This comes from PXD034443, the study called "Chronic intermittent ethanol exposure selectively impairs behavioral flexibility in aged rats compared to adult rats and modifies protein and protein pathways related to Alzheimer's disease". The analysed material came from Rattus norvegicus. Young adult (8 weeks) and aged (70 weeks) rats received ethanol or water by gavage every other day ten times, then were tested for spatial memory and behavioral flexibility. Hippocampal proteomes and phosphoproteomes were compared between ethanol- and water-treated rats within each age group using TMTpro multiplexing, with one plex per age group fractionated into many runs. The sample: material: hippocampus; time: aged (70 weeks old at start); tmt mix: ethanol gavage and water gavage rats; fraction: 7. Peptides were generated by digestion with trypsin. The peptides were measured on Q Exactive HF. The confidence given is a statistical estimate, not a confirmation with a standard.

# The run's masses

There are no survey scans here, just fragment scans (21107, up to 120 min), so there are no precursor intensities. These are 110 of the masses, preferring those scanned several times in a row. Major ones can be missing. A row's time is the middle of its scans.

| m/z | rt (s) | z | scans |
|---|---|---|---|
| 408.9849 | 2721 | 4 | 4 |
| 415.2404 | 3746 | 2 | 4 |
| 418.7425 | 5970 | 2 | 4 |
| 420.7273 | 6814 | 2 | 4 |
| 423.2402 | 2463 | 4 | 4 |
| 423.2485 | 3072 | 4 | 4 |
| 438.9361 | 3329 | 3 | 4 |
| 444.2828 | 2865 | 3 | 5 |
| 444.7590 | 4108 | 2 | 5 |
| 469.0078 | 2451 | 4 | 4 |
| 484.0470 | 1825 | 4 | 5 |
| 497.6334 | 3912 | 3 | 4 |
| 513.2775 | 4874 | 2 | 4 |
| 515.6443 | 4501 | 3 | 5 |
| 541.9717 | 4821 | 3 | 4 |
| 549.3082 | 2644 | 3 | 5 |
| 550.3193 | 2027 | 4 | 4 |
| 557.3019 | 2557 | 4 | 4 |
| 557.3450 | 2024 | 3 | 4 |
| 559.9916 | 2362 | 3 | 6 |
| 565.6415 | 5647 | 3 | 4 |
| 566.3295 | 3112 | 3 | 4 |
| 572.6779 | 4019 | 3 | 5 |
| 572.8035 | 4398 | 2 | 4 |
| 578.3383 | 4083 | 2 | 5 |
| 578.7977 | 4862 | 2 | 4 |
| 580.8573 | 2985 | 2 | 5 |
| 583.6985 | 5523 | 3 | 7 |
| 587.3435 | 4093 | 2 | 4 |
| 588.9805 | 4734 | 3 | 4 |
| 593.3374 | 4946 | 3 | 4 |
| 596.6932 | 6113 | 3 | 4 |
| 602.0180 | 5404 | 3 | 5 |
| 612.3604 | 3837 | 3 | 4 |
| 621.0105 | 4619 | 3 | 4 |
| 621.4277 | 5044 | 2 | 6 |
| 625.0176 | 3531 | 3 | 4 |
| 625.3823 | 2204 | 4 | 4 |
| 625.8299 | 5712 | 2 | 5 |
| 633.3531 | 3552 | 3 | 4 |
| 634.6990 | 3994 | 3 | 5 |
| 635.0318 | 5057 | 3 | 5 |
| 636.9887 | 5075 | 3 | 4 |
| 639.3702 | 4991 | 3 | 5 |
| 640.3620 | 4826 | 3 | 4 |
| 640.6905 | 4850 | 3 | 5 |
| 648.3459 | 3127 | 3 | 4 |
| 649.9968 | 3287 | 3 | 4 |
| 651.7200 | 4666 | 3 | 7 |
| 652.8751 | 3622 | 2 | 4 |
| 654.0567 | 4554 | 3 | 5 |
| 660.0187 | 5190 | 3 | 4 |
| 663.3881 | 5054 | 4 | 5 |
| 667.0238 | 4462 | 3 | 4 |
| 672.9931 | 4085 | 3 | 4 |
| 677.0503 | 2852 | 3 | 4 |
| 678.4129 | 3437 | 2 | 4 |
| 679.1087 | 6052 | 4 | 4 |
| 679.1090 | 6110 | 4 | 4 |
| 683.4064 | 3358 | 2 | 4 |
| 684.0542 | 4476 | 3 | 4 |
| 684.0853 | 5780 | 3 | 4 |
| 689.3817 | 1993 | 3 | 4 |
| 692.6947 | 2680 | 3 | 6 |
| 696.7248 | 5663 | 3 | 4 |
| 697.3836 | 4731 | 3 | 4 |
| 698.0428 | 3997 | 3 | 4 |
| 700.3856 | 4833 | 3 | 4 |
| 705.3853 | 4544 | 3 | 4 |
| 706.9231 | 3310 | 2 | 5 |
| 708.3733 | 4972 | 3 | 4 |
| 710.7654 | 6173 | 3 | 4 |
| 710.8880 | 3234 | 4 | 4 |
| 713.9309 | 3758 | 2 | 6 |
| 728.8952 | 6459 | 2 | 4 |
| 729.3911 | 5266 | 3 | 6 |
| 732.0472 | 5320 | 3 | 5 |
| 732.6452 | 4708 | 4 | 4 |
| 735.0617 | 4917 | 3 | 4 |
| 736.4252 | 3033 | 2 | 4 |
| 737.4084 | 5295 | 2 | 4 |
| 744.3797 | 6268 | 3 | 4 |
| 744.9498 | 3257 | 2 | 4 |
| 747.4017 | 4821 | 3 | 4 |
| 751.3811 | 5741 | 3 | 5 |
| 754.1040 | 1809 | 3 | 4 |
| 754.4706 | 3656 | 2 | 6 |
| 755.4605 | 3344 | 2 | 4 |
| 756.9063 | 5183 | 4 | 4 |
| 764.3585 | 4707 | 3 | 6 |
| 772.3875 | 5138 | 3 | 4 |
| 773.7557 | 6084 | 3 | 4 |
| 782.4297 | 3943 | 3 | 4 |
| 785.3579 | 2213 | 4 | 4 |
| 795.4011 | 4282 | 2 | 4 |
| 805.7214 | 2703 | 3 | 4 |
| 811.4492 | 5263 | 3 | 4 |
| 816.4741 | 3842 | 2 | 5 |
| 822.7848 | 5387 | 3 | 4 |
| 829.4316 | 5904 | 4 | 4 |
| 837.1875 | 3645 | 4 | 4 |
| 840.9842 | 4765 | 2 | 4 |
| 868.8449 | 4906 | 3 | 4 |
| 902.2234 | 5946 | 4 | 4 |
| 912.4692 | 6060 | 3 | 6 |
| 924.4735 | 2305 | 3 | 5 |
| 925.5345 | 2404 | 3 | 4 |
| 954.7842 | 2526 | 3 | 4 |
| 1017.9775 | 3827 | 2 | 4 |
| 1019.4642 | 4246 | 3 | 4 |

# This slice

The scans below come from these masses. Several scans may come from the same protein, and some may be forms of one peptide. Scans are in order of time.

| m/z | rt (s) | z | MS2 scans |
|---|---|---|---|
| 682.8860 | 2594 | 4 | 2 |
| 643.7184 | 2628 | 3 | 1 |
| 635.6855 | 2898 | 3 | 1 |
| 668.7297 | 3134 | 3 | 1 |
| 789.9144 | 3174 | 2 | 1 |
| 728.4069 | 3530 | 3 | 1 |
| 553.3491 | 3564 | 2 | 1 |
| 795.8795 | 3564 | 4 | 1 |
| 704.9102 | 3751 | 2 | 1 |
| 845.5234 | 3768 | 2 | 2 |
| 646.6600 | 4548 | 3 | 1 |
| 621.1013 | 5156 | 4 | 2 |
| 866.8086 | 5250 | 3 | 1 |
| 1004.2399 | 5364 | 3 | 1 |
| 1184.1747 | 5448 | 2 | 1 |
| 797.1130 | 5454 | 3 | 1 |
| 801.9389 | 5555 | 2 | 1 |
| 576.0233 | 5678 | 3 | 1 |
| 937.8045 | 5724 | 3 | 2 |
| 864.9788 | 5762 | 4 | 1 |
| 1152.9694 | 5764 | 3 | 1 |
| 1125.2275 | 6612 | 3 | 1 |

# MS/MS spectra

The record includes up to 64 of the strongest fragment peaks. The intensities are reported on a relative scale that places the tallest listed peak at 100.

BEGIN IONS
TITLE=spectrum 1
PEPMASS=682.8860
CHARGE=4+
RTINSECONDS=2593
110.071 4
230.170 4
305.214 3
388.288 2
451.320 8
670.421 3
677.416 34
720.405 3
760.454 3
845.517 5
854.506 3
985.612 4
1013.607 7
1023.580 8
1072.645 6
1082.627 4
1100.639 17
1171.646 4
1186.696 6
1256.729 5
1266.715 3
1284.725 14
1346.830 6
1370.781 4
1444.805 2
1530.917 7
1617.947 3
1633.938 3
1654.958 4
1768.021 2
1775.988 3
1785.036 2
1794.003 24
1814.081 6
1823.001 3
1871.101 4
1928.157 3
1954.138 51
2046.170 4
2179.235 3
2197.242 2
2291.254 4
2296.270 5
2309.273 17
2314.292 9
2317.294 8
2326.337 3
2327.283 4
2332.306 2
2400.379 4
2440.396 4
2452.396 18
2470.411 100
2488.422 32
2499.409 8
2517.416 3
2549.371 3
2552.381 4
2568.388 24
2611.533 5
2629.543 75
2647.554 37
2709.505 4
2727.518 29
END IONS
Interpreted peaks:
* 305.214 = intact tag
* 451.320 = y1
* 677.416 = y3
* 760.454 = y4-H3PO4
* 845.517 = b5
* 985.612 = a7
* 1013.607 = b7
* 1072.645 = a8
* 1082.627 = b8-H2O
* 1100.639 = b8
* 1256.729 = a10
* 1266.715 = b10-H2O
* 1284.725 = b10
* 1346.830 = y7-H3PO4
* 1444.805 = y7
* 1530.917 = y9-H3PO4
* 1617.947 = y10-H3PO4
* 1814.081 = b12
* 1871.101 = b13
* 1954.138 = b14-H3PO4
Candidate sequences:
  [+304.2071]-RLPSSPASPSPK[+304.2071]GT[+79.9663]PEK[+304.2071] - 99%
Source protein: Band 4.1-like protein 1 (Epb41l1, Q9WTP0)

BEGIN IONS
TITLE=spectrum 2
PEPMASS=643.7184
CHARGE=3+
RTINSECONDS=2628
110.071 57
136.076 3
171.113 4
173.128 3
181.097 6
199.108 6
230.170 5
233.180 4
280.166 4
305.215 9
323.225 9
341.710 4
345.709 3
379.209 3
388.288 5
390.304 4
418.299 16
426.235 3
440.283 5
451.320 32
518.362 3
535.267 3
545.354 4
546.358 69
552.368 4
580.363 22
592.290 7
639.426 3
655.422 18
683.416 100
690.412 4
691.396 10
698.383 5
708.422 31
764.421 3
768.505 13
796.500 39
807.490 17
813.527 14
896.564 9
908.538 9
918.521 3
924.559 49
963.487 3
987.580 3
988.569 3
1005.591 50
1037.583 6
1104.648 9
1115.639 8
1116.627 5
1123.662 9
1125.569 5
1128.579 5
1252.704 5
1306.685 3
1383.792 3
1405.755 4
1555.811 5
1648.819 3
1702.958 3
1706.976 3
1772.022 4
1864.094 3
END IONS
Interpreted peaks:
* 110.071 = immonium H
* 171.113 = internal-PT-CO
* 181.097 = internal-PT-H2O
* 199.108 = internal-PT
* 305.215 = intact tag
* 345.709 = y3-H2O²⁺
* 379.209 = internal-QHL
* 390.304 = a1
* 418.299 = b1
* 426.235 = internal-QPTV
* 451.320 = y1
* 518.362 = a2
* 546.358 = b2
* 580.363 = y2
* 655.422 = a3
* 683.416 = b3
* 690.412 = y3-H2O
* 691.396 = y3-NH3
* 708.422 = y3
* 768.505 = a4
* 796.500 = b4
* 807.490 = y4
* 896.564 = a5
* 908.538 = y5
* 924.559 = b5
* 987.580 = y6-H2O
* 988.569 = y6-NH3
* 1005.591 = y6
* 1104.648 = b7-H2O
* 1115.639 = y7-H2O
* 1116.627 = y7-NH3
* 1383.792 = y9
Candidate sequences:
  [+304.2071]-IQHLQPTVQEK[+304.2071] - 99%
Source protein: 5'-3' exoribonuclease 1 (Xrn1, D4ABN8)

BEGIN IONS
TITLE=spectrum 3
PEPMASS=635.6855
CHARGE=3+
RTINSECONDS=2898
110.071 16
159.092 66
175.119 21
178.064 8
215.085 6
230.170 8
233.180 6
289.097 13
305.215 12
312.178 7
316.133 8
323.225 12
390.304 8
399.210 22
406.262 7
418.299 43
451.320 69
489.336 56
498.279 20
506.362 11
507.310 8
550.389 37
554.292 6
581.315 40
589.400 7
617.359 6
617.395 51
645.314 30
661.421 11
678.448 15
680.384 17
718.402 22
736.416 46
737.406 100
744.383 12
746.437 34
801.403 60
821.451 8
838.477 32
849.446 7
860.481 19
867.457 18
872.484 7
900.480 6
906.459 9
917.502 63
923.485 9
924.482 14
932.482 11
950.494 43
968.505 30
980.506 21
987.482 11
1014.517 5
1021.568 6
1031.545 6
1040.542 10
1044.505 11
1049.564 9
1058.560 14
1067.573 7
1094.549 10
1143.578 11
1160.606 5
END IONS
Interpreted peaks:
* 305.215 = intact tag
* 406.262 = b1
* 451.320 = y1
* 507.310 = b2
* 550.389 = y2
* 617.359 = b3-H2O
* 661.421 = y3-NH3
* 678.448 = y3
* 718.402 = b4-H2O
* 736.416 = b4
* 821.451 = y4-NH3
* 838.477 = y4
* 849.446 = b5-H2O
* 867.457 = b5
* 950.494 = b6-H2O
* 968.505 = b6
* 1021.568 = y6-NH3
* 1049.564 = b7-H2O
* 1067.573 = b7
Candidate sequences:
  [+304.2071]-TTQTMTVC[+57.0215]QVK[+304.2071] - 99%
Source protein: 5'-3' exoribonuclease 1 (Xrn1, D4ABN8)
Likely co-fragmented peptide: [+304.2071]-LAQENGWGVM[+15.9949]VSHR (3+, m/z 635.33): y1 175.119, y2 312.178, y3 399.210, b2 489.336, y4 498.279, b3 617.395, y5 645.314, y6 744.383, b4 746.437, y7 801.403, b5 860.481, b6 917.502, y8 987.482, y9 1044.505, b8 1160.606

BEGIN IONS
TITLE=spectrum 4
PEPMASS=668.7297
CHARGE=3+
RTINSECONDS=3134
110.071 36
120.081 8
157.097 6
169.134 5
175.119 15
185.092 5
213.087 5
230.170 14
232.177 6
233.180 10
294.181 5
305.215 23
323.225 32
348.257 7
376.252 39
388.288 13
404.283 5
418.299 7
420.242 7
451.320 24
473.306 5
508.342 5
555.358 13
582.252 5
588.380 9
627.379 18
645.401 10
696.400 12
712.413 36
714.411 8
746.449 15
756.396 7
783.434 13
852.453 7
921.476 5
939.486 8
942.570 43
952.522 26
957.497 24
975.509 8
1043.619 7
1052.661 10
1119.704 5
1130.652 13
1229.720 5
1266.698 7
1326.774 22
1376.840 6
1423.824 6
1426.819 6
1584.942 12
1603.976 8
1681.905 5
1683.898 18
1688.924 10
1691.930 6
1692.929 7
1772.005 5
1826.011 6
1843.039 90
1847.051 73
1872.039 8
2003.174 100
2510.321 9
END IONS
Interpreted peaks:
* 175.119 = y1
* 305.215 = intact tag
* 420.242 = b1
* 756.396 = y7
* 952.522 = y9
* 1052.661 = b4
* 1376.840 = b8
* 1584.942 = y12
* 1603.976 = b10
Candidate sequences:
  [+304.2071]-DLSK[+304.2071]PVGALNPER - 90%
Source protein: Neutral sphingomyelinase activation associated factor (Nsmaf, A0ABK0KZI8)

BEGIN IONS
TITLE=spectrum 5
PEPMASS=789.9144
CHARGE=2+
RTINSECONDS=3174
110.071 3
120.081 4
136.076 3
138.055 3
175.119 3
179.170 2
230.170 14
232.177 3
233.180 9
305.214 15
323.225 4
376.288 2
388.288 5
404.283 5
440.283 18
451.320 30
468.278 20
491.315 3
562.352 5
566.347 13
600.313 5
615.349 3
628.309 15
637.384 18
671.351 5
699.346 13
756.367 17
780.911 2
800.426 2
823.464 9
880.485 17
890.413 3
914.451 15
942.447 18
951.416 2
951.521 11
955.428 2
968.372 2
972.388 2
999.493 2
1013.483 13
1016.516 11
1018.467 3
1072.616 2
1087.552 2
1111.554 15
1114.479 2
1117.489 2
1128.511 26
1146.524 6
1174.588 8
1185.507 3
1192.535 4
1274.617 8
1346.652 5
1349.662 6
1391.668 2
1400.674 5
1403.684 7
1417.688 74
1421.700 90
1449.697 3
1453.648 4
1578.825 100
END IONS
Interpreted peaks:
* 136.076 = immonium Y
* 305.214 = intact tag
* 440.283 = a1
* 451.320 = y1
* 468.278 = b1
* 566.347 = y2
* 600.313 = a2
* 628.309 = b2
* 637.384 = y3
* 671.351 = a3
* 699.346 = b3
* 756.367 = b4
* 780.911 = parent-H2O²⁺
* 823.464 = y4
* 880.485 = y5
* 914.451 = a5
* 942.447 = b5
* 951.521 = y6
* 1013.483 = b6
* 1111.554 = y7
* 1128.511 = b7
* 1578.825 = parent
Candidate sequences:
  [+304.2071]-YC[+57.0215]AGWADK[+304.2071] - 99%
Source protein: Aldehyde dehydrogenase 1A1 (Aldh1a1, P51647)
Likely co-fragmented peptide: [+304.2071]-VSAPPSAASPFSR (2+, m/z 789.43): y1 175.119, b2 491.315, b3 562.352, y10 1016.516, y11 1087.552, y12 1174.588

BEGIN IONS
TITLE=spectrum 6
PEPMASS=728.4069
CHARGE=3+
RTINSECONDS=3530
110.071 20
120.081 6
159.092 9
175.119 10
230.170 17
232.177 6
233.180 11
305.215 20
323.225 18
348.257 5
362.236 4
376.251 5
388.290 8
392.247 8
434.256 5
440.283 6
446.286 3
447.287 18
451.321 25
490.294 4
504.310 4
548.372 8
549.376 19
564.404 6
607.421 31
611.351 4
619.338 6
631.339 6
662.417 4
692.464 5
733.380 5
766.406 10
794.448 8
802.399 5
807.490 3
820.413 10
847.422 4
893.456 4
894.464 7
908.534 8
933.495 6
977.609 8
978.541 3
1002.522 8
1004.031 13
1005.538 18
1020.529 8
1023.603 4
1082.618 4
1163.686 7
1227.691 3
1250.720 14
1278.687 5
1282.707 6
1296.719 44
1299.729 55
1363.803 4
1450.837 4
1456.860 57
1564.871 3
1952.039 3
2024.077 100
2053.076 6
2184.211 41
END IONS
Interpreted peaks:
* 159.092 = immonium W
* 175.119 = y1
* 305.215 = intact tag
* 362.236 = b1
* 490.294 = b2
* 607.421 = y2
* 619.338 = b3
* 733.380 = b4
* 802.399 = b5-H2O
* 820.413 = b5
* 933.495 = b6
* 977.609 = y6
* 1002.522 = b7-H2O
* 1020.529 = b7
* 1163.686 = y7
* 1250.720 = y8
* 1363.803 = y9
* 1450.837 = y10
* 1564.871 = y11
Candidate sequences:
  [+304.2071]-GQENSLSWAALDK[+304.2071]R - 99%
Source protein: 5'-3' exoribonuclease 1 (Xrn1, D4ABN8)

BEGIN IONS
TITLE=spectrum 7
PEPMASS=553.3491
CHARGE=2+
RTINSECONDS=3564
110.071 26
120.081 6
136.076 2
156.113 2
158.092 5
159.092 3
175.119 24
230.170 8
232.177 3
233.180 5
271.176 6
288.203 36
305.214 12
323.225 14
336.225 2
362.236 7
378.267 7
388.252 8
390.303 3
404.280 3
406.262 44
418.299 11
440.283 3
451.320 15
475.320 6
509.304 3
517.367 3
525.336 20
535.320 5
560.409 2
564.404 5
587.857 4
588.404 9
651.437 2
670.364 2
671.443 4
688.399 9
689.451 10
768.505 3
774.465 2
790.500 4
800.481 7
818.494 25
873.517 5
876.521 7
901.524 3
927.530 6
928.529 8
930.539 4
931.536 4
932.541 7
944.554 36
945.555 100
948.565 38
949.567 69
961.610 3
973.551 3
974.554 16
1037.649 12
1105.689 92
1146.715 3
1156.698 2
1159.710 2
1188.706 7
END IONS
Interpreted peaks:
* 158.092 = y1-NH3
* 175.119 = y1
* 271.176 = y2-NH3
* 288.203 = y2
* 305.214 = intact tag
* 390.303 = a1
* 418.299 = b1
* 475.320 = b2
* 560.409 = a3
* 588.404 = b3
* 671.443 = b4-H2O
* 688.399 = y6
* 689.451 = b4
* 790.500 = a5
* 800.481 = b5-H2O
* 818.494 = b5
* 1105.689 = parent
Candidate sequences:
  [+304.2071]-LGLTEIR - 99%
Source protein: U4/U6 small nuclear ribonucleoprotein Prp31 (Prpf31, A6KS26)

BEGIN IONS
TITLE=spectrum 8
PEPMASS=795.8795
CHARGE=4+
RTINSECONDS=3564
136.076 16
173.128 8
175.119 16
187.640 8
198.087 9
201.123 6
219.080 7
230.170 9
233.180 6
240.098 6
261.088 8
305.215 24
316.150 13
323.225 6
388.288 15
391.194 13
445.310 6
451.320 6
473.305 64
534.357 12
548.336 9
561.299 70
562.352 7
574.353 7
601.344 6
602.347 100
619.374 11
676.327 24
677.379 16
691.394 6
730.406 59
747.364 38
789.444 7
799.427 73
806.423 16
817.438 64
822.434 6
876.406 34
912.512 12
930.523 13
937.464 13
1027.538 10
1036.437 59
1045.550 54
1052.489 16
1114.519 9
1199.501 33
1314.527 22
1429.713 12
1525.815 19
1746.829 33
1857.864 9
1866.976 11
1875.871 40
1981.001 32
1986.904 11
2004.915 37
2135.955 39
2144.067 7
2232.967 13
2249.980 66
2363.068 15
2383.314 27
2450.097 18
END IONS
Interpreted peaks:
* 136.076 = immonium Y
* 173.128 = internal-SL-CO
* 175.119 = y1
* 201.123 = internal-SL
* 261.088 = internal-ME
* 305.215 = intact tag
* 316.150 = internal-SLD
* 391.194 = y3
* 445.310 = a2
* 473.305 = b2
* 534.357 = internal-EK[+304.2071]-CO
* 548.336 = internal-K[+304.2071]D
* 561.299 = y5
* 562.352 = internal-EK[+304.2071]
* 574.353 = a3
* 602.347 = b3
* 676.327 = y6
* 677.379 = internal-EK[+304.2071]D
* 691.394 = internal-EEK[+304.2071]
* 730.406 = b4
* 747.364 = y7
* 789.444 = a5
* 799.427 = b5-H2O
* 806.423 = internal-EEK[+304.2071]D
* 817.438 = b5
* 822.434 = internal-MEEK[+304.2071]
* 876.406 = y8
* 912.512 = b6-H2O
* 930.523 = b6
* 1027.538 = b7-H2O
* 1036.437 = y9
* 1045.550 = b7
* 1199.501 = y10
* 1314.527 = y11
* 1746.829 = y12
* 1857.864 = y13-H2O
* 1866.976 = b11
* 1875.871 = y13
* 1986.904 = y14-H2O
* 2004.915 = y14
* 2135.955 = y15
* 2232.967 = y16-H2O
Candidate sequences:
  [+304.2071]-PAEQSLDMEEK[+304.2071]DYC[+57.0215]EADGLSER - 99%
Source protein: Band 4.1-like protein 1 (Epb41l1, Q9WTP0)

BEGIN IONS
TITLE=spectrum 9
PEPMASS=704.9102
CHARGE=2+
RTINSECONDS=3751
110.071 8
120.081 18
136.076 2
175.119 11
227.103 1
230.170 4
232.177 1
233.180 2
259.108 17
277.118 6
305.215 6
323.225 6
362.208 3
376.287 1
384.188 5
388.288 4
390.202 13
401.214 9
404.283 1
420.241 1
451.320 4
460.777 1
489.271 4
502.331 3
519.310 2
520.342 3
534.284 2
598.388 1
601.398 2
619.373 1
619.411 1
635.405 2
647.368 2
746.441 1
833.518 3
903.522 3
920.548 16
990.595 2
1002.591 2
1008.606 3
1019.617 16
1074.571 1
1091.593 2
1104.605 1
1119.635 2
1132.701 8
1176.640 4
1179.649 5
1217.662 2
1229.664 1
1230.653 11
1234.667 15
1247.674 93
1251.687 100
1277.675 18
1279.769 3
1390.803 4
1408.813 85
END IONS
Interpreted peaks:
* 120.081 = immonium F
* 175.119 = y1
* 259.108 = b2-H2O
* 277.118 = b2
* 305.215 = intact tag
* 362.208 = a3
* 384.188 = y3-NH3
* 390.202 = b3
* 401.214 = y3
* 460.777 = y5²⁺
* 489.271 = b4
* 601.398 = internal-VSK[+304.2071]-H2O
* 619.411 = internal-VSK[+304.2071]
* 746.441 = internal-SK[+304.2071]PE
* 833.518 = y4
* 903.522 = y5-NH3
* 920.548 = y5
* 990.595 = b6-H2O
* 1002.591 = y6-NH3
* 1008.606 = b6
* 1019.617 = y6
* 1132.701 = y7
* 1279.769 = y8
* 1408.813 = parent
Candidate sequences:
  [+42.0106]-SFLVSK[+304.2071]PER - 99%
Source protein: STE20-related kinase adapter protein alpha (Strada, A0A8I6GKR2)

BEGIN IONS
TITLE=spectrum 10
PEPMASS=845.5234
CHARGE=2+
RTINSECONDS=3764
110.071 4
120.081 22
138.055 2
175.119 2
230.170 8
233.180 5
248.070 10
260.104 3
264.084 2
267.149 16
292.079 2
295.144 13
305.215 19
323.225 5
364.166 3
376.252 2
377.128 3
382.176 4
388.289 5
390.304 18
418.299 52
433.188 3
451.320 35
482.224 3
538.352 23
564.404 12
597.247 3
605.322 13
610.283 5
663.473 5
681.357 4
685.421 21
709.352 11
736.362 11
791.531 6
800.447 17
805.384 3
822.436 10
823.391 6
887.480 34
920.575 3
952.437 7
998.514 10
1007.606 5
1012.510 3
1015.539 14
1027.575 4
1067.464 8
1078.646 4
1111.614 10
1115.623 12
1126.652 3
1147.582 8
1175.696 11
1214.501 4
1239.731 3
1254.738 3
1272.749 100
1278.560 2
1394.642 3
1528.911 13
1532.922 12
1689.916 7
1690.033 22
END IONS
Interpreted peaks:
* 305.215 = intact tag
* 390.304 = a1
* 418.299 = b1
* 451.320 = y1
* 482.224 = internal-PPASE
* 564.404 = y2
* 610.283 = internal-PPASEQ
* 663.473 = y3
* 791.531 = y4
* 920.575 = y5
* 1007.606 = y6
* 1027.575 = b7
* 1078.646 = y7
* 1126.652 = b8
* 1175.696 = y8
* 1239.731 = b9
* 1254.738 = y9-H2O
* 1272.749 = y9
* 1690.033 = parent
Candidate sequences:
  [+304.2071]-LPPASEQVIK[+304.2071] - 99%
Source protein: MTSS I-BAR domain containing 2 (Mtss2, D4A3S6)

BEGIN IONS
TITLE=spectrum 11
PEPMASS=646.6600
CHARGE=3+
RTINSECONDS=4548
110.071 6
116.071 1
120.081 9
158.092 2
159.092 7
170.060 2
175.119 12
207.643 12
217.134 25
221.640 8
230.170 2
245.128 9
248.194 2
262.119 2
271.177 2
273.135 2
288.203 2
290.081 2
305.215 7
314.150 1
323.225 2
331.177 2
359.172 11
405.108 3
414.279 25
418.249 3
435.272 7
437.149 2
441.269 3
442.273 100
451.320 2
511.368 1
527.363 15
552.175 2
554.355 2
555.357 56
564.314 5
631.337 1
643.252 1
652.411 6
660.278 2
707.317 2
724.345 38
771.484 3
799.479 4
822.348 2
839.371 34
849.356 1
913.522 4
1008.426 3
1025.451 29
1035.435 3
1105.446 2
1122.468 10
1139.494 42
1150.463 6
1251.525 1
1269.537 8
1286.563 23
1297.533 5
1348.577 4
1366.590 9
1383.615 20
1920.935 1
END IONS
Interpreted peaks:
* 110.071 = immonium H
* 120.081 = immonium F
* 158.092 = y1-NH3
* 159.092 = immonium W
* 175.119 = y1
* 217.134 = internal-PF-CO
* 221.640 = b1²⁺
* 245.128 = internal-PF
* 262.119 = internal-FN
* 271.177 = y2-NH3
* 288.203 = y2
* 290.081 = internal-C[+57.0215]E
* 305.215 = intact tag
* 359.172 = internal-PFN
* 405.108 = internal-DC[+57.0215]E
* 414.279 = a1
* 418.249 = y3-NH3
* 435.272 = y3
* 437.149 = internal-C[+57.0215]EF
* 442.273 = b1
* 527.363 = a2
* 552.175 = internal-DC[+57.0215]EF
* 555.357 = b2
* 564.314 = y4
* 652.411 = b3
* 660.278 = internal-PFNWD
* 707.317 = y5-NH3
* 724.345 = y5
* 771.484 = a4
* 799.479 = b4
* 822.348 = y6-NH3
* 839.371 = y6
* 913.522 = b5
* 1008.426 = y7-NH3
* 1025.451 = y7
* 1122.468 = y8-NH3
* 1139.494 = y8
* 1269.537 = y9-NH3
* 1286.563 = y9
* 1366.590 = y10-NH3
* 1383.615 = y10
Candidate sequences:
  [+304.2071]-HIPFNWDC[+57.0215]EFIR - 99%
Source protein: Electrogenic aspartate/glutamate antiporter SLC25A12, mitochondrial (Slc25a12, F1LX07)

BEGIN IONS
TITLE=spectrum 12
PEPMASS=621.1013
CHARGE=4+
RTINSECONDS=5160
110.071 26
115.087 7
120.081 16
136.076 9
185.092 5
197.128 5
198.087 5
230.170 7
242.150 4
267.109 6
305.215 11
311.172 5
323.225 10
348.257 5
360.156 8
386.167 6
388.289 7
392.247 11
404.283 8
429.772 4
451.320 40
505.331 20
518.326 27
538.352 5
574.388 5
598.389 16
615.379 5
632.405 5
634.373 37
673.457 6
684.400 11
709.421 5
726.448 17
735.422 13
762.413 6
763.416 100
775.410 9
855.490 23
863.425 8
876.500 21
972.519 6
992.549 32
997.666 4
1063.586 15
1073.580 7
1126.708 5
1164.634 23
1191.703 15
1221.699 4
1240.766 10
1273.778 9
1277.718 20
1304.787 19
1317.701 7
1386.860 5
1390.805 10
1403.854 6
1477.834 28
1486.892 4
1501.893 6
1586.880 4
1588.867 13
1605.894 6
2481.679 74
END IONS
Interpreted peaks:
* 110.071 = immonium H
* 120.081 = immonium F
* 242.150 = internal-IQ
* 267.109 = internal-HE
* 305.215 = intact tag
* 392.247 = b1
* 451.320 = y1
* 505.331 = b2
* 598.389 = y2
* 634.373 = b3
* 709.421 = y3-NH3
* 726.448 = y3
* 735.422 = a4
* 763.416 = b4
* 855.490 = y4
* 876.500 = b5
* 992.549 = y5
* 1063.586 = y6
* 1073.580 = b7-H2O
* 1164.634 = y7
* 1277.718 = y8
* 1390.805 = y9
* 1477.834 = y10
* 1588.867 = y11-NH3
* 1605.894 = y11
Candidate sequences:
  [+304.2071]-SIEEIQSLITAHEQFK[+304.2071] - 99%
Source protein: Actinin alpha 2 (Actn2, A0A8I6ARF4)

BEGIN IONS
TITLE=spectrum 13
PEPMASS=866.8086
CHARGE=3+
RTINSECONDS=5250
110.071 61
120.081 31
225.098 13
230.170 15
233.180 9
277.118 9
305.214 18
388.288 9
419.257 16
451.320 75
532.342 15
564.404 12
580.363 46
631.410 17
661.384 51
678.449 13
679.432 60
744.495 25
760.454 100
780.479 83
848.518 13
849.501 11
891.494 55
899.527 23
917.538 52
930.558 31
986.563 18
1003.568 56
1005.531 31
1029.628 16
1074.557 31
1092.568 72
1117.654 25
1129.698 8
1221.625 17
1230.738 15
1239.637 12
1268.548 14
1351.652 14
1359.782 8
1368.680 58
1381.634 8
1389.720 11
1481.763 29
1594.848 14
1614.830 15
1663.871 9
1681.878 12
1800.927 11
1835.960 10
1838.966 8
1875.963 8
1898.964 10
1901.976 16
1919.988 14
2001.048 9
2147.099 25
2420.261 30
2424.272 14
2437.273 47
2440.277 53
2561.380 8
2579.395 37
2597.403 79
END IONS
Interpreted peaks:
* 110.071 = immonium H
* 120.081 = immonium F
* 225.098 = internal-SH
* 277.118 = internal-FE
* 305.214 = intact tag
* 419.257 = b1
* 451.320 = y1
* 532.342 = b2
* 580.363 = y2
* 661.384 = b3
* 679.432 = y3
* 760.454 = b4
* 780.479 = y4
* 891.494 = b5
* 899.527 = y5-H2O
* 917.538 = y5
* 986.563 = y6-H2O
* 1005.531 = b6
* 1074.557 = b16²⁺
* 1092.568 = b7
* 1117.654 = y7
* 1221.625 = b8-H2O
* 1230.738 = y8
* 1239.637 = b8
* 1351.652 = b9-NH3
* 1359.782 = y9
* 1368.680 = b9
* 1481.763 = b10
* 1594.848 = b11
* 1663.871 = b12-H2O
* 1681.878 = b12
* 1800.927 = b13-H2O
* 1838.966 = y13
* 1901.976 = b14-H2O
* 1919.988 = b14
* 2001.048 = b15-H2O
Candidate sequences:
  [+304.2071]-NIEVMNSFELLSHTVEK[+304.2071] - 99%
Source protein: COP9 signalosome complex subunit 6 (Cops6, A0ABK0L7E1)

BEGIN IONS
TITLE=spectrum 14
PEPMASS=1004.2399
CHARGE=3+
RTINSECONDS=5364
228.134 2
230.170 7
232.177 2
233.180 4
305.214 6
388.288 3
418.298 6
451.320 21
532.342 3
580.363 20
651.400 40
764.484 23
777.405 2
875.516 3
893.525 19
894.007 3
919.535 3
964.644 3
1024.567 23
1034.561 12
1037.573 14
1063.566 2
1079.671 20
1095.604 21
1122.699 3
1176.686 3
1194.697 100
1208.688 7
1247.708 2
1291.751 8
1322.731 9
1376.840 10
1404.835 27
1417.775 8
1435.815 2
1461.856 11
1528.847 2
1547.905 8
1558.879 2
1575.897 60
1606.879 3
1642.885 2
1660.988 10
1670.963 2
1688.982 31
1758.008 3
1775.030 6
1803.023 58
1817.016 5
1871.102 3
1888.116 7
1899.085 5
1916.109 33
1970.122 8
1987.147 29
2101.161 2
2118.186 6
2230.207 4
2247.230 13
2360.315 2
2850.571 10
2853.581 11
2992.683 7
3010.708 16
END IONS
Interpreted peaks:
* 228.134 = internal-NI
* 305.214 = intact tag
* 418.298 = b1
* 451.320 = y1
* 532.342 = b2
* 580.363 = y2
* 651.400 = y3
* 764.484 = y4
* 777.405 = internal-NK[+304.2071]DD
* 875.516 = y5-H2O
* 893.525 = y5
* 964.644 = b3
* 1024.567 = y6
* 1079.671 = b4
* 1095.604 = y7
* 1176.686 = b5-H2O
* 1194.697 = b5
* 1208.688 = y8
* 1291.751 = b6
* 1322.731 = y9
* 1376.840 = a7
* 1404.835 = b7
* 1435.815 = y10
* 1461.856 = b8
* 1547.905 = a9
* 1558.879 = b9-NH3
* 1575.897 = b9
* 1606.879 = y12
* 1660.988 = a10
* 1670.963 = b10-H2O
* 1688.982 = b10
* 1775.030 = a11
* 1803.023 = b11
* 1817.016 = y14
* 1888.116 = a12
* 1899.085 = b12-NH3
* 1916.109 = b12
* 1970.122 = b13-NH3
* 1987.147 = b13
* 2101.161 = b14-NH3
* 2118.186 = b14
* 2230.207 = b15-NH3
* 2247.230 = b15
* 2360.315 = b16
* 3010.708 = parent
Candidate sequences:
  [+304.2071]-LNK[+304.2071]DDPIGNINLAMEIAEK[+304.2071] - 99%
Source protein: Actinin alpha 2 (Actn2, A0A8I6ARF4)

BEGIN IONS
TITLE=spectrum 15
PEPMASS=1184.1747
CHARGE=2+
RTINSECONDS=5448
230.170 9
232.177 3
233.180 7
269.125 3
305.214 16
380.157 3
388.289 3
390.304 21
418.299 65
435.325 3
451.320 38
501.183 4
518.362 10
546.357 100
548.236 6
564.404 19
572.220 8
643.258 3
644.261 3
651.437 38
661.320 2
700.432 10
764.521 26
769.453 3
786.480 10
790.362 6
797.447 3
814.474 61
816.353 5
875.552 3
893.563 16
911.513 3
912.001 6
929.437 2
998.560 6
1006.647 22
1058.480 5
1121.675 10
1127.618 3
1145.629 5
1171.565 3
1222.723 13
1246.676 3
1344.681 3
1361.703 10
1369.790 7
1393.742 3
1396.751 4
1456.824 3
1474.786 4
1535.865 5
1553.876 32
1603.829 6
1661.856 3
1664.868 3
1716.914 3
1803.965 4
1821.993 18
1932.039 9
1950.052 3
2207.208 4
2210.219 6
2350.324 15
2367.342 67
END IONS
Interpreted peaks:
* 269.125 = internal-PGN
* 305.214 = intact tag
* 390.304 = a1
* 418.299 = b1
* 451.320 = y1
* 518.362 = a2
* 546.357 = b2
* 548.236 = internal-PSFTD
* 564.404 = y2
* 651.437 = y3
* 661.320 = internal-PSFTDL
* 700.432 = b4
* 764.521 = y4
* 786.480 = a5
* 797.447 = b5-NH3
* 814.474 = b5
* 875.552 = y5-H2O
* 893.563 = y5
* 998.560 = b7
* 1006.647 = y6
* 1121.675 = y7
* 1127.618 = b8-H2O
* 1145.629 = b8
* 1222.723 = y8
* 1246.676 = b9
* 1344.681 = b10-NH3
* 1361.703 = b10
* 1369.790 = y9
* 1456.824 = y10
* 1474.786 = b11
* 1535.865 = y11-H2O
* 1553.876 = y11
* 1603.829 = b12
* 1716.914 = b13
* 1821.993 = y14
* 1932.039 = y15-H2O
* 1950.052 = y15
* 2367.342 = parent
Candidate sequences:
  [+304.2071]-IQPGNPSFTDLELSLK[+304.2071] - 99%
Source protein: AP complex subunit beta (Ap1b1, A0A0G2K2V2)

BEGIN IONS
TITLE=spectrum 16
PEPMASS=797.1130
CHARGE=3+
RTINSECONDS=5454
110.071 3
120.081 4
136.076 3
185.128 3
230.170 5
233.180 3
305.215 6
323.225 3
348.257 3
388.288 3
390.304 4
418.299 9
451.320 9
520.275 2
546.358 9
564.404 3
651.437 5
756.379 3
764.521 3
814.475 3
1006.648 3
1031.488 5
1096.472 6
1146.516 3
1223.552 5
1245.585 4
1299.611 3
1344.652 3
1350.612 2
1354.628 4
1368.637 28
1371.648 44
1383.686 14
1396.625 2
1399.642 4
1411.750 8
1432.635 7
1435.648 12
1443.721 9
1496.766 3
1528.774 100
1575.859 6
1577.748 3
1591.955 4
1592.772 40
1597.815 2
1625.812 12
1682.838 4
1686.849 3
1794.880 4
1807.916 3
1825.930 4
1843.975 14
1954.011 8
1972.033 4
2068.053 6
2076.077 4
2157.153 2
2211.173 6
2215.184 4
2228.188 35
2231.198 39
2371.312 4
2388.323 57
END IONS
Against scan 15, the neutral mass is about 21.98 Da heavier. The peaks in common include that scan's b1, b2, b5, y1, y2, y3, y4 and y6. Moved by the same mass: that scan's b10 to 1383.686, b11 to 1496.766, b12 to 1625.812, y11 to 1575.859, y14 to 1843.975.
Interpreted peaks:
* 120.081 = immonium F
* 305.215 = intact tag
* 390.304 = a1
* 418.299 = b1
* 451.320 = y1
* 546.358 = b2
* 564.404 = y2
* 651.437 = y3
* 764.521 = y4
* 814.475 = b5
* 1006.648 = y6
* 1383.686 = b10
* 1496.766 = b11
* 1575.859 = y11
* 1597.815 = a12
* 1625.812 = b12
* 1807.916 = b14-H2O
* 1825.930 = b14
* 1843.975 = y14
* 1954.011 = y15-H2O
* 1972.033 = y15
Candidate sequences:
  [+304.2071]-IQPGNPSFTDLELSLK[+304.2071] and a sodium ion in place of a proton (+21.982 Da), position not fixed by the fragments - 90%
Source protein: AP complex subunit beta (Ap1b1, A0A0G2K2V2)

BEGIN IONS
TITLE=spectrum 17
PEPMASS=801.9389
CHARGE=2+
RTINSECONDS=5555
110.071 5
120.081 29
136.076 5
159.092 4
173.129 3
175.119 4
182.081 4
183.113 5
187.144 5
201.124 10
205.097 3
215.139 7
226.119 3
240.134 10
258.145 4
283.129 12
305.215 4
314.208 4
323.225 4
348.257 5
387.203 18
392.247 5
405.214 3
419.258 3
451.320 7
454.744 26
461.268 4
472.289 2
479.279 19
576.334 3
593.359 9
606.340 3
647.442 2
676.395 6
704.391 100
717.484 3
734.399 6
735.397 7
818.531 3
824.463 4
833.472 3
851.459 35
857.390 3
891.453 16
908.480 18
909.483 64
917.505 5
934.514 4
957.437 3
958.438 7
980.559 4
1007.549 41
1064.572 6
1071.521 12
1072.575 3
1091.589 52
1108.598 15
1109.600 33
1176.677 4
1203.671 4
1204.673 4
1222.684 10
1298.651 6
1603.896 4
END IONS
Interpreted peaks:
* 120.081 = immonium F
* 136.076 = immonium Y
* 173.129 = internal-VT-CO
* 182.081 = y1
* 183.113 = internal-VT-H2O
* 187.144 = internal-TL-CO
* 201.124 = internal-VT
* 205.097 = internal-FG
* 215.139 = internal-TL
* 226.119 = internal-PQ
* 240.134 = internal-GVT-H2O
* 258.145 = internal-GVT
* 283.129 = y2
* 305.215 = intact tag
* 314.208 = internal-VTL
* 392.247 = b1
* 405.214 = internal-FGVT
* 461.268 = b2-H2O
* 479.279 = b2
* 576.334 = b3
* 676.395 = a4
* 704.391 = b4
* 851.459 = b5
* 891.453 = b6-NH3
* 908.480 = b6
* 1007.549 = b7
* 1108.598 = b8
* 1203.671 = b9-H2O
* 1204.673 = b9-H2O M+1
Candidate sequences:
  [+304.2071]-SSPQFGVTLVTY - 99%
Source protein: Electrogenic aspartate/glutamate antiporter SLC25A12, mitochondrial (Slc25a12, F1LX07)

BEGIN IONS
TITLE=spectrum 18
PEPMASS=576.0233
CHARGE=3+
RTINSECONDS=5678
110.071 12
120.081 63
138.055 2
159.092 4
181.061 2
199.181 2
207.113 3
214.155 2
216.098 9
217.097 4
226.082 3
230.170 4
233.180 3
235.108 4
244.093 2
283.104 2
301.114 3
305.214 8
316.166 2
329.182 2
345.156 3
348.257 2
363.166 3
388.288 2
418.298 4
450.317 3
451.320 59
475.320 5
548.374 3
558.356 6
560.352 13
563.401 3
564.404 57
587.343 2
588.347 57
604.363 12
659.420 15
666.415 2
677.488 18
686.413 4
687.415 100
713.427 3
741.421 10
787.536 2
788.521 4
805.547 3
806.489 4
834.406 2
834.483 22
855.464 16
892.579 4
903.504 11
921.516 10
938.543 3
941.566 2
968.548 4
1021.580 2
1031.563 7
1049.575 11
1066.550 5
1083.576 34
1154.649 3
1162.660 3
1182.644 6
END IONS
Interpreted peaks:
* 120.081 = immonium F
* 159.092 = immonium W
* 207.113 = internal-FS-CO
* 216.098 = internal-SQ
* 217.097 = internal-FS-H2O
* 235.108 = internal-FS
* 305.214 = intact tag
* 329.182 = internal-SQL
* 345.156 = internal-FSQ-H2O
* 363.166 = internal-FSQ
* 451.320 = y1
* 560.352 = a2
* 564.404 = y2
* 588.347 = b2
* 659.420 = a3
* 677.488 = y3
* 687.415 = b3
* 787.536 = y4-H2O
* 788.521 = y4-NH3
* 805.547 = y4
* 806.489 = a4
* 834.483 = b4
* 892.579 = y5
* 903.504 = b5-H2O
* 921.516 = b5
* 1021.580 = a6
* 1031.563 = b6-H2O
* 1049.575 = b6
* 1162.660 = b7
Candidate sequences:
  [+304.2071]-PWVFSQLIK[+304.2071] - 99%
Source protein: Synapsin-3 (Syn3, O70441)

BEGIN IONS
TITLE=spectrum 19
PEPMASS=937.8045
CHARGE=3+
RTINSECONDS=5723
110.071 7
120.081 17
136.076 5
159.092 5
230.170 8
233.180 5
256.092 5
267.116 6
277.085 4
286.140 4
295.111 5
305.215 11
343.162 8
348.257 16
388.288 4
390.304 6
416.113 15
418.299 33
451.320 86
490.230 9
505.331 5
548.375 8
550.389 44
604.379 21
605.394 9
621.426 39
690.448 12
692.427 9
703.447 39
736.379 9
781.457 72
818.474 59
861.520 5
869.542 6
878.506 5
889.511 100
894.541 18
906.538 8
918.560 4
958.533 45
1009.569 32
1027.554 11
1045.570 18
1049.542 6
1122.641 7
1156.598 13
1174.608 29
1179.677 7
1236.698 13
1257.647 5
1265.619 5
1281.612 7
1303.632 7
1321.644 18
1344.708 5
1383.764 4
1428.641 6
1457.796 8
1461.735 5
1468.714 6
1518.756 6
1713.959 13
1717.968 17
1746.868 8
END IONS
Interpreted peaks:
* 120.081 = immonium F
* 159.092 = immonium W
* 267.116 = internal-M[+15.9949]F-CO
* 277.085 = internal-EM[+15.9949]
* 286.140 = internal-GLD
* 295.111 = internal-M[+15.9949]F
* 305.215 = intact tag
* 343.162 = internal-GGLD
* 390.304 = a1
* 418.299 = b1
* 451.320 = y1
* 550.389 = y2
* 604.379 = b2
* 621.426 = y3
* 703.447 = b3
* 781.457 = y4
* 818.474 = b4
* 894.541 = y5
* 1009.569 = y6
* 1179.677 = y8
* 1236.698 = y9
* 1281.612 = b8
* 1383.764 = y10
* 1428.641 = b9
* 1746.868 = y13
Candidate sequences:
  [+304.2071]-LWVDSC[+57.0215]SEM[+15.9949]FGGLDIC[+57.0215]AVK[+304.2071] - 99%
Source protein: Synapsin-3 (Syn3, O70441)

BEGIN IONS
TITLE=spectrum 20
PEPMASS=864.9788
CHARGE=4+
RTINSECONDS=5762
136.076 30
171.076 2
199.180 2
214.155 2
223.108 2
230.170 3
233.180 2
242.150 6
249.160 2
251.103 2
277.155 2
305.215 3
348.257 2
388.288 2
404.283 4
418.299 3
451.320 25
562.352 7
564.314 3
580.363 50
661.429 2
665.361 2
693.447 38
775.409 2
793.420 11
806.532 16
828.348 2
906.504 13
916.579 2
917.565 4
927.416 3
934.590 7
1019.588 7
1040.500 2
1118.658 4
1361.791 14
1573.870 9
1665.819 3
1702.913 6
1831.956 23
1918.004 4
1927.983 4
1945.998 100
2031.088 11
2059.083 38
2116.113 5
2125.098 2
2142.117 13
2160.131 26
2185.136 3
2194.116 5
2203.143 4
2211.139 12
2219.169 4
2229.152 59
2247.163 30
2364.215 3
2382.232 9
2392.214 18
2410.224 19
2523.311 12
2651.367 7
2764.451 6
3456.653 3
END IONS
Interpreted peaks:
* 136.076 = immonium Y
* 214.155 = internal-QL-CO
* 223.108 = internal-SY-CO
* 242.150 = internal-QL
* 249.160 = internal-YL-CO
* 251.103 = internal-SY
* 277.155 = internal-YL
* 305.215 = intact tag
* 404.283 = b1
* 451.320 = y1
* 562.352 = y2-H2O
* 564.314 = b2
* 580.363 = y2
* 665.361 = b3
* 693.447 = y3
* 775.409 = b4-H2O
* 793.420 = b4
* 806.532 = y4
* 906.504 = b5
* 916.579 = y5-H2O
* 917.565 = y5-NH3
* 934.590 = y5
* 1019.588 = b6
* 1118.658 = b7
* 1361.791 = b9
* 1573.870 = b11
* 1702.913 = b12
* 1831.956 = b13
* 1918.004 = a14
* 1927.983 = b14-H2O
* 1945.998 = b14
* 2031.088 = a15
* 2059.083 = b15
* 2142.117 = b16-H2O
* 2160.131 = b16
* 2219.169 = a17
* 2229.152 = b17-H2O
* 2247.163 = b17
* 2382.232 = a18
* 2392.214 = b18-H2O
* 2410.224 = b18
* 2523.311 = b19
* 2651.367 = b20
* 2764.451 = b21
Candidate sequences:
  [+304.2071]-VC[+57.0215]TQLLVSRPDEENITSYLQLIEK[+304.2071] - 99%
Source protein: Sterile alpha motif domain containing 4B (Samd4b, A0A1W2Q6J6)

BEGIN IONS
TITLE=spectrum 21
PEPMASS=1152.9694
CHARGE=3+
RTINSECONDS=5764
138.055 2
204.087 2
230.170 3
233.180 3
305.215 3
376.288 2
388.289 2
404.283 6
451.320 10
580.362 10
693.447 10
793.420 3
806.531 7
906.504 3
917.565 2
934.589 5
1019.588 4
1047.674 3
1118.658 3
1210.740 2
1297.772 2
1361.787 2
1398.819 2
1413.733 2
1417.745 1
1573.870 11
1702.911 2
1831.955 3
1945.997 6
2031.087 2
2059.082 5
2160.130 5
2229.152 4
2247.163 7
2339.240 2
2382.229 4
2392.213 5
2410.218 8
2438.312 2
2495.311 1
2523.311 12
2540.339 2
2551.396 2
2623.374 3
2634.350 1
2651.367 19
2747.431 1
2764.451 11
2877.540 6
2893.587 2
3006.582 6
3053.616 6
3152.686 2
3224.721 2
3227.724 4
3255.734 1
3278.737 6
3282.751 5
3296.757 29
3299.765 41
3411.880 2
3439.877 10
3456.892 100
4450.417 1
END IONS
Same neutral mass as scan 20, in a different charge state and at about the same time. Recurring here: that scan's b19, b20, b21, y1, y2, y3, y4 and y5.
Interpreted peaks:
* 305.215 = intact tag
* 376.288 = a1
* 404.283 = b1
* 451.320 = y1
* 580.362 = y2
* 693.447 = y3
* 793.420 = b4
* 806.531 = y4
* 906.504 = b5
* 917.565 = y5-NH3
* 934.589 = y5
* 1019.588 = b6
* 1047.674 = y6
* 1118.658 = b7
* 1210.740 = y7
* 1297.772 = y8
* 1361.787 = b9
* 1398.819 = y9
* 1573.870 = b11
* 1702.911 = b12
* 1831.955 = b13
* 1945.997 = b14
* 2031.087 = a15
* 2059.082 = b15
* 2160.130 = b16
* 2229.152 = b17-H2O
* 2247.163 = b17
* 2339.240 = y17
* 2382.229 = a18
* 2392.213 = b18-H2O
* 2410.218 = b18
* 2438.312 = y18
* 2495.311 = a19
* 2523.311 = b19
* 2551.396 = y19
* 2623.374 = a20
* 2634.350 = b20-NH3
* 2651.367 = b20
* 2747.431 = b21-NH3
* 2764.451 = b21
* 2877.540 = b22
* 2893.587 = y22
* 3006.582 = b23
* 3053.616 = y23
* 3456.892 = parent
Candidate sequences:
  [+304.2071]-VC[+57.0215]TQLLVSRPDEENITSYLQLIEK[+304.2071] - 99%
Source protein: Sterile alpha motif domain containing 4B (Samd4b, A0A1W2Q6J6)

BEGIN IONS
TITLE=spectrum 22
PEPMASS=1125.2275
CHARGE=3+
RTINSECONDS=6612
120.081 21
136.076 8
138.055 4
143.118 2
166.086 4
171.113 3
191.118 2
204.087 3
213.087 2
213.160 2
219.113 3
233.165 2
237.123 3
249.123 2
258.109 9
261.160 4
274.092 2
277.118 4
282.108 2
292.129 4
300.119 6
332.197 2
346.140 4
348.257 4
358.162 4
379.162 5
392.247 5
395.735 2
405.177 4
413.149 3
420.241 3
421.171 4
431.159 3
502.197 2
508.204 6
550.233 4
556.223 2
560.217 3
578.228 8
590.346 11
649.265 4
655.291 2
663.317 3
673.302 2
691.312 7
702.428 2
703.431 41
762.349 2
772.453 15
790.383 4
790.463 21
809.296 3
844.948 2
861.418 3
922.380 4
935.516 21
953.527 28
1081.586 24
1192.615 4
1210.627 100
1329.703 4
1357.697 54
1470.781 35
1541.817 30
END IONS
Interpreted peaks:
* 120.081 = immonium F
* 136.076 = immonium Y
* 143.118 = internal-GL-CO
* 166.086 = y1
* 171.113 = internal-GL
* 213.087 = internal-PD
* 213.160 = internal-VL
* 219.113 = y2-H2O
* 233.165 = internal-FL-CO
* 237.123 = y2
* 249.123 = internal-EF-CO
* 258.109 = internal-QE
* 261.160 = internal-FL
* 277.118 = internal-EF
* 282.108 = internal-PDS-H2O
* 292.129 = internal-YQ
* 300.119 = internal-PDS
* 332.197 = internal-FLA
* 379.162 = internal-SYQ
* 392.247 = a1
* 405.177 = internal-QEF
* 420.241 = b1
* 421.171 = internal-YQE
* 431.159 = internal-PDSM
* 508.204 = internal-SYQE
* 578.228 = internal-PDSMF
* 590.346 = b3
* 691.312 = internal-PDSMFI
* 703.431 = b4
* 772.453 = b5-H2O
* 790.463 = b5
* 935.516 = b6-H2O
* 953.527 = b6
* 1081.586 = b7
* 1192.615 = b8-H2O
* 1210.627 = b8
* 1329.703 = a9
* 1357.697 = b9
* 1470.781 = b10
* 1541.817 = b11
Candidate sequences:
  [+304.2071]-DGLISYQEFLAFESVLC[+57.0215]APDSMFIVAF - 90%
Source protein: Electrogenic aspartate/glutamate antiporter SLC25A12, mitochondrial (Slc25a12, F1LX07)

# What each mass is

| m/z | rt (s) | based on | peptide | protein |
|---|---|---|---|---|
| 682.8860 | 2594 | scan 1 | [+304.2071]-RLPSSPASPSPK[+304.2071]GT[+79.9663]PEK[+304.2071] | Epb41l1 |
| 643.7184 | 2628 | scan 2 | [+304.2071]-IQHLQPTVQEK[+304.2071] | Xrn1 |
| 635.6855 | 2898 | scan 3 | [+304.2071]-TTQTMTVC[+57.0215]QVK[+304.2071] | Xrn1 |
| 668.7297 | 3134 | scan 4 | [+304.2071]-DLSK[+304.2071]PVGALNPER | Nsmaf |
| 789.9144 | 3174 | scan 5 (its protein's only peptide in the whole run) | [+304.2071]-YC[+57.0215]AGWADK[+304.2071] | Aldh1a1 (rests on one peptide) |
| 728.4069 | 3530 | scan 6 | [+304.2071]-GQENSLSWAALDK[+304.2071]R | Xrn1 |
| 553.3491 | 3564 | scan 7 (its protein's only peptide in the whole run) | [+304.2071]-LGLTEIR | Prpf31 (rests on one peptide) |
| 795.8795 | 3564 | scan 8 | [+304.2071]-PAEQSLDMEEK[+304.2071]DYC[+57.0215]EADGLSER | Epb41l1 |
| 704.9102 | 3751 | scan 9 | [+42.0106]-SFLVSK[+304.2071]PER | Strada |
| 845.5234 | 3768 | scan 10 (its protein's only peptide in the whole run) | [+304.2071]-LPPASEQVIK[+304.2071] | Mtss2 (rests on one peptide) |
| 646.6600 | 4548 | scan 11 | [+304.2071]-HIPFNWDC[+57.0215]EFIR | Slc25a12 |
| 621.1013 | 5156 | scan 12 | [+304.2071]-SIEEIQSLITAHEQFK[+304.2071] | Actn2 |
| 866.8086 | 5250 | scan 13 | [+304.2071]-NIEVMNSFELLSHTVEK[+304.2071] | Cops6 |
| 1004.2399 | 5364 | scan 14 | [+304.2071]-LNK[+304.2071]DDPIGNINLAMEIAEK[+304.2071] | Actn2 |
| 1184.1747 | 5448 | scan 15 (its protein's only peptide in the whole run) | [+304.2071]-IQPGNPSFTDLELSLK[+304.2071] | Ap1b1 (rests on one peptide) |
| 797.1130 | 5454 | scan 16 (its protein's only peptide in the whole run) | [+304.2071]-IQPGNPSFTDLELSLK[+304.2071] and a sodium ion in place of a proton (+21.982 Da), position not fixed by the fragments | Ap1b1 (rests on one peptide) |
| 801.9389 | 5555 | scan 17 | [+304.2071]-SSPQFGVTLVTY | Slc25a12 |
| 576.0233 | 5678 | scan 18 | [+304.2071]-PWVFSQLIK[+304.2071] | Syn3 |
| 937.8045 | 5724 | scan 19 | [+304.2071]-LWVDSC[+57.0215]SEM[+15.9949]FGGLDIC[+57.0215]AVK[+304.2071] | Syn3 |
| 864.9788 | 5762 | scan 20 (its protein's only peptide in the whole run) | [+304.2071]-VC[+57.0215]TQLLVSRPDEENITSYLQLIEK[+304.2071] | Samd4b (rests on one peptide) |
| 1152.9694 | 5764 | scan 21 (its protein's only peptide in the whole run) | [+304.2071]-VC[+57.0215]TQLLVSRPDEENITSYLQLIEK[+304.2071] | Samd4b (rests on one peptide) |
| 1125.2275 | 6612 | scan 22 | [+304.2071]-DGLISYQEFLAFESVLC[+57.0215]APDSMFIVAF | Slc25a12 |

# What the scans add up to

- Scans 1 and 8: 2 peptides of Band 4.1-like protein 1 (Epb41l1, Q9WTP0). These scans cover residues 56-77 and 537-553 of its 879 residues.
- Scans 2, 3 and 6: 3 peptides of 5'-3' exoribonuclease 1 (Xrn1, D4ABN8). These scans cover residues 392-405, 1246-1256 and 1493-1503 of its 1719 residues.
- Scans 11, 17 and 22: 3 peptides of Electrogenic aspartate/glutamate antiporter SLC25A12, mitochondrial (Slc25a12, F1LX07). These scans cover residues 69-95, 123-134 and 586-597 of its 676 residues.
- Scans 12 and 14: 2 peptides of Actinin alpha 2 (Actn2, A0A8I6ARF4). These scans cover residues 277-295 and 621-636 of its 968 residues.
- Scans 18 and 19: 2 peptides of Synapsin-3 (Syn3, O70441). These scans cover residues 204-212 and 333-351 of its 579 residues.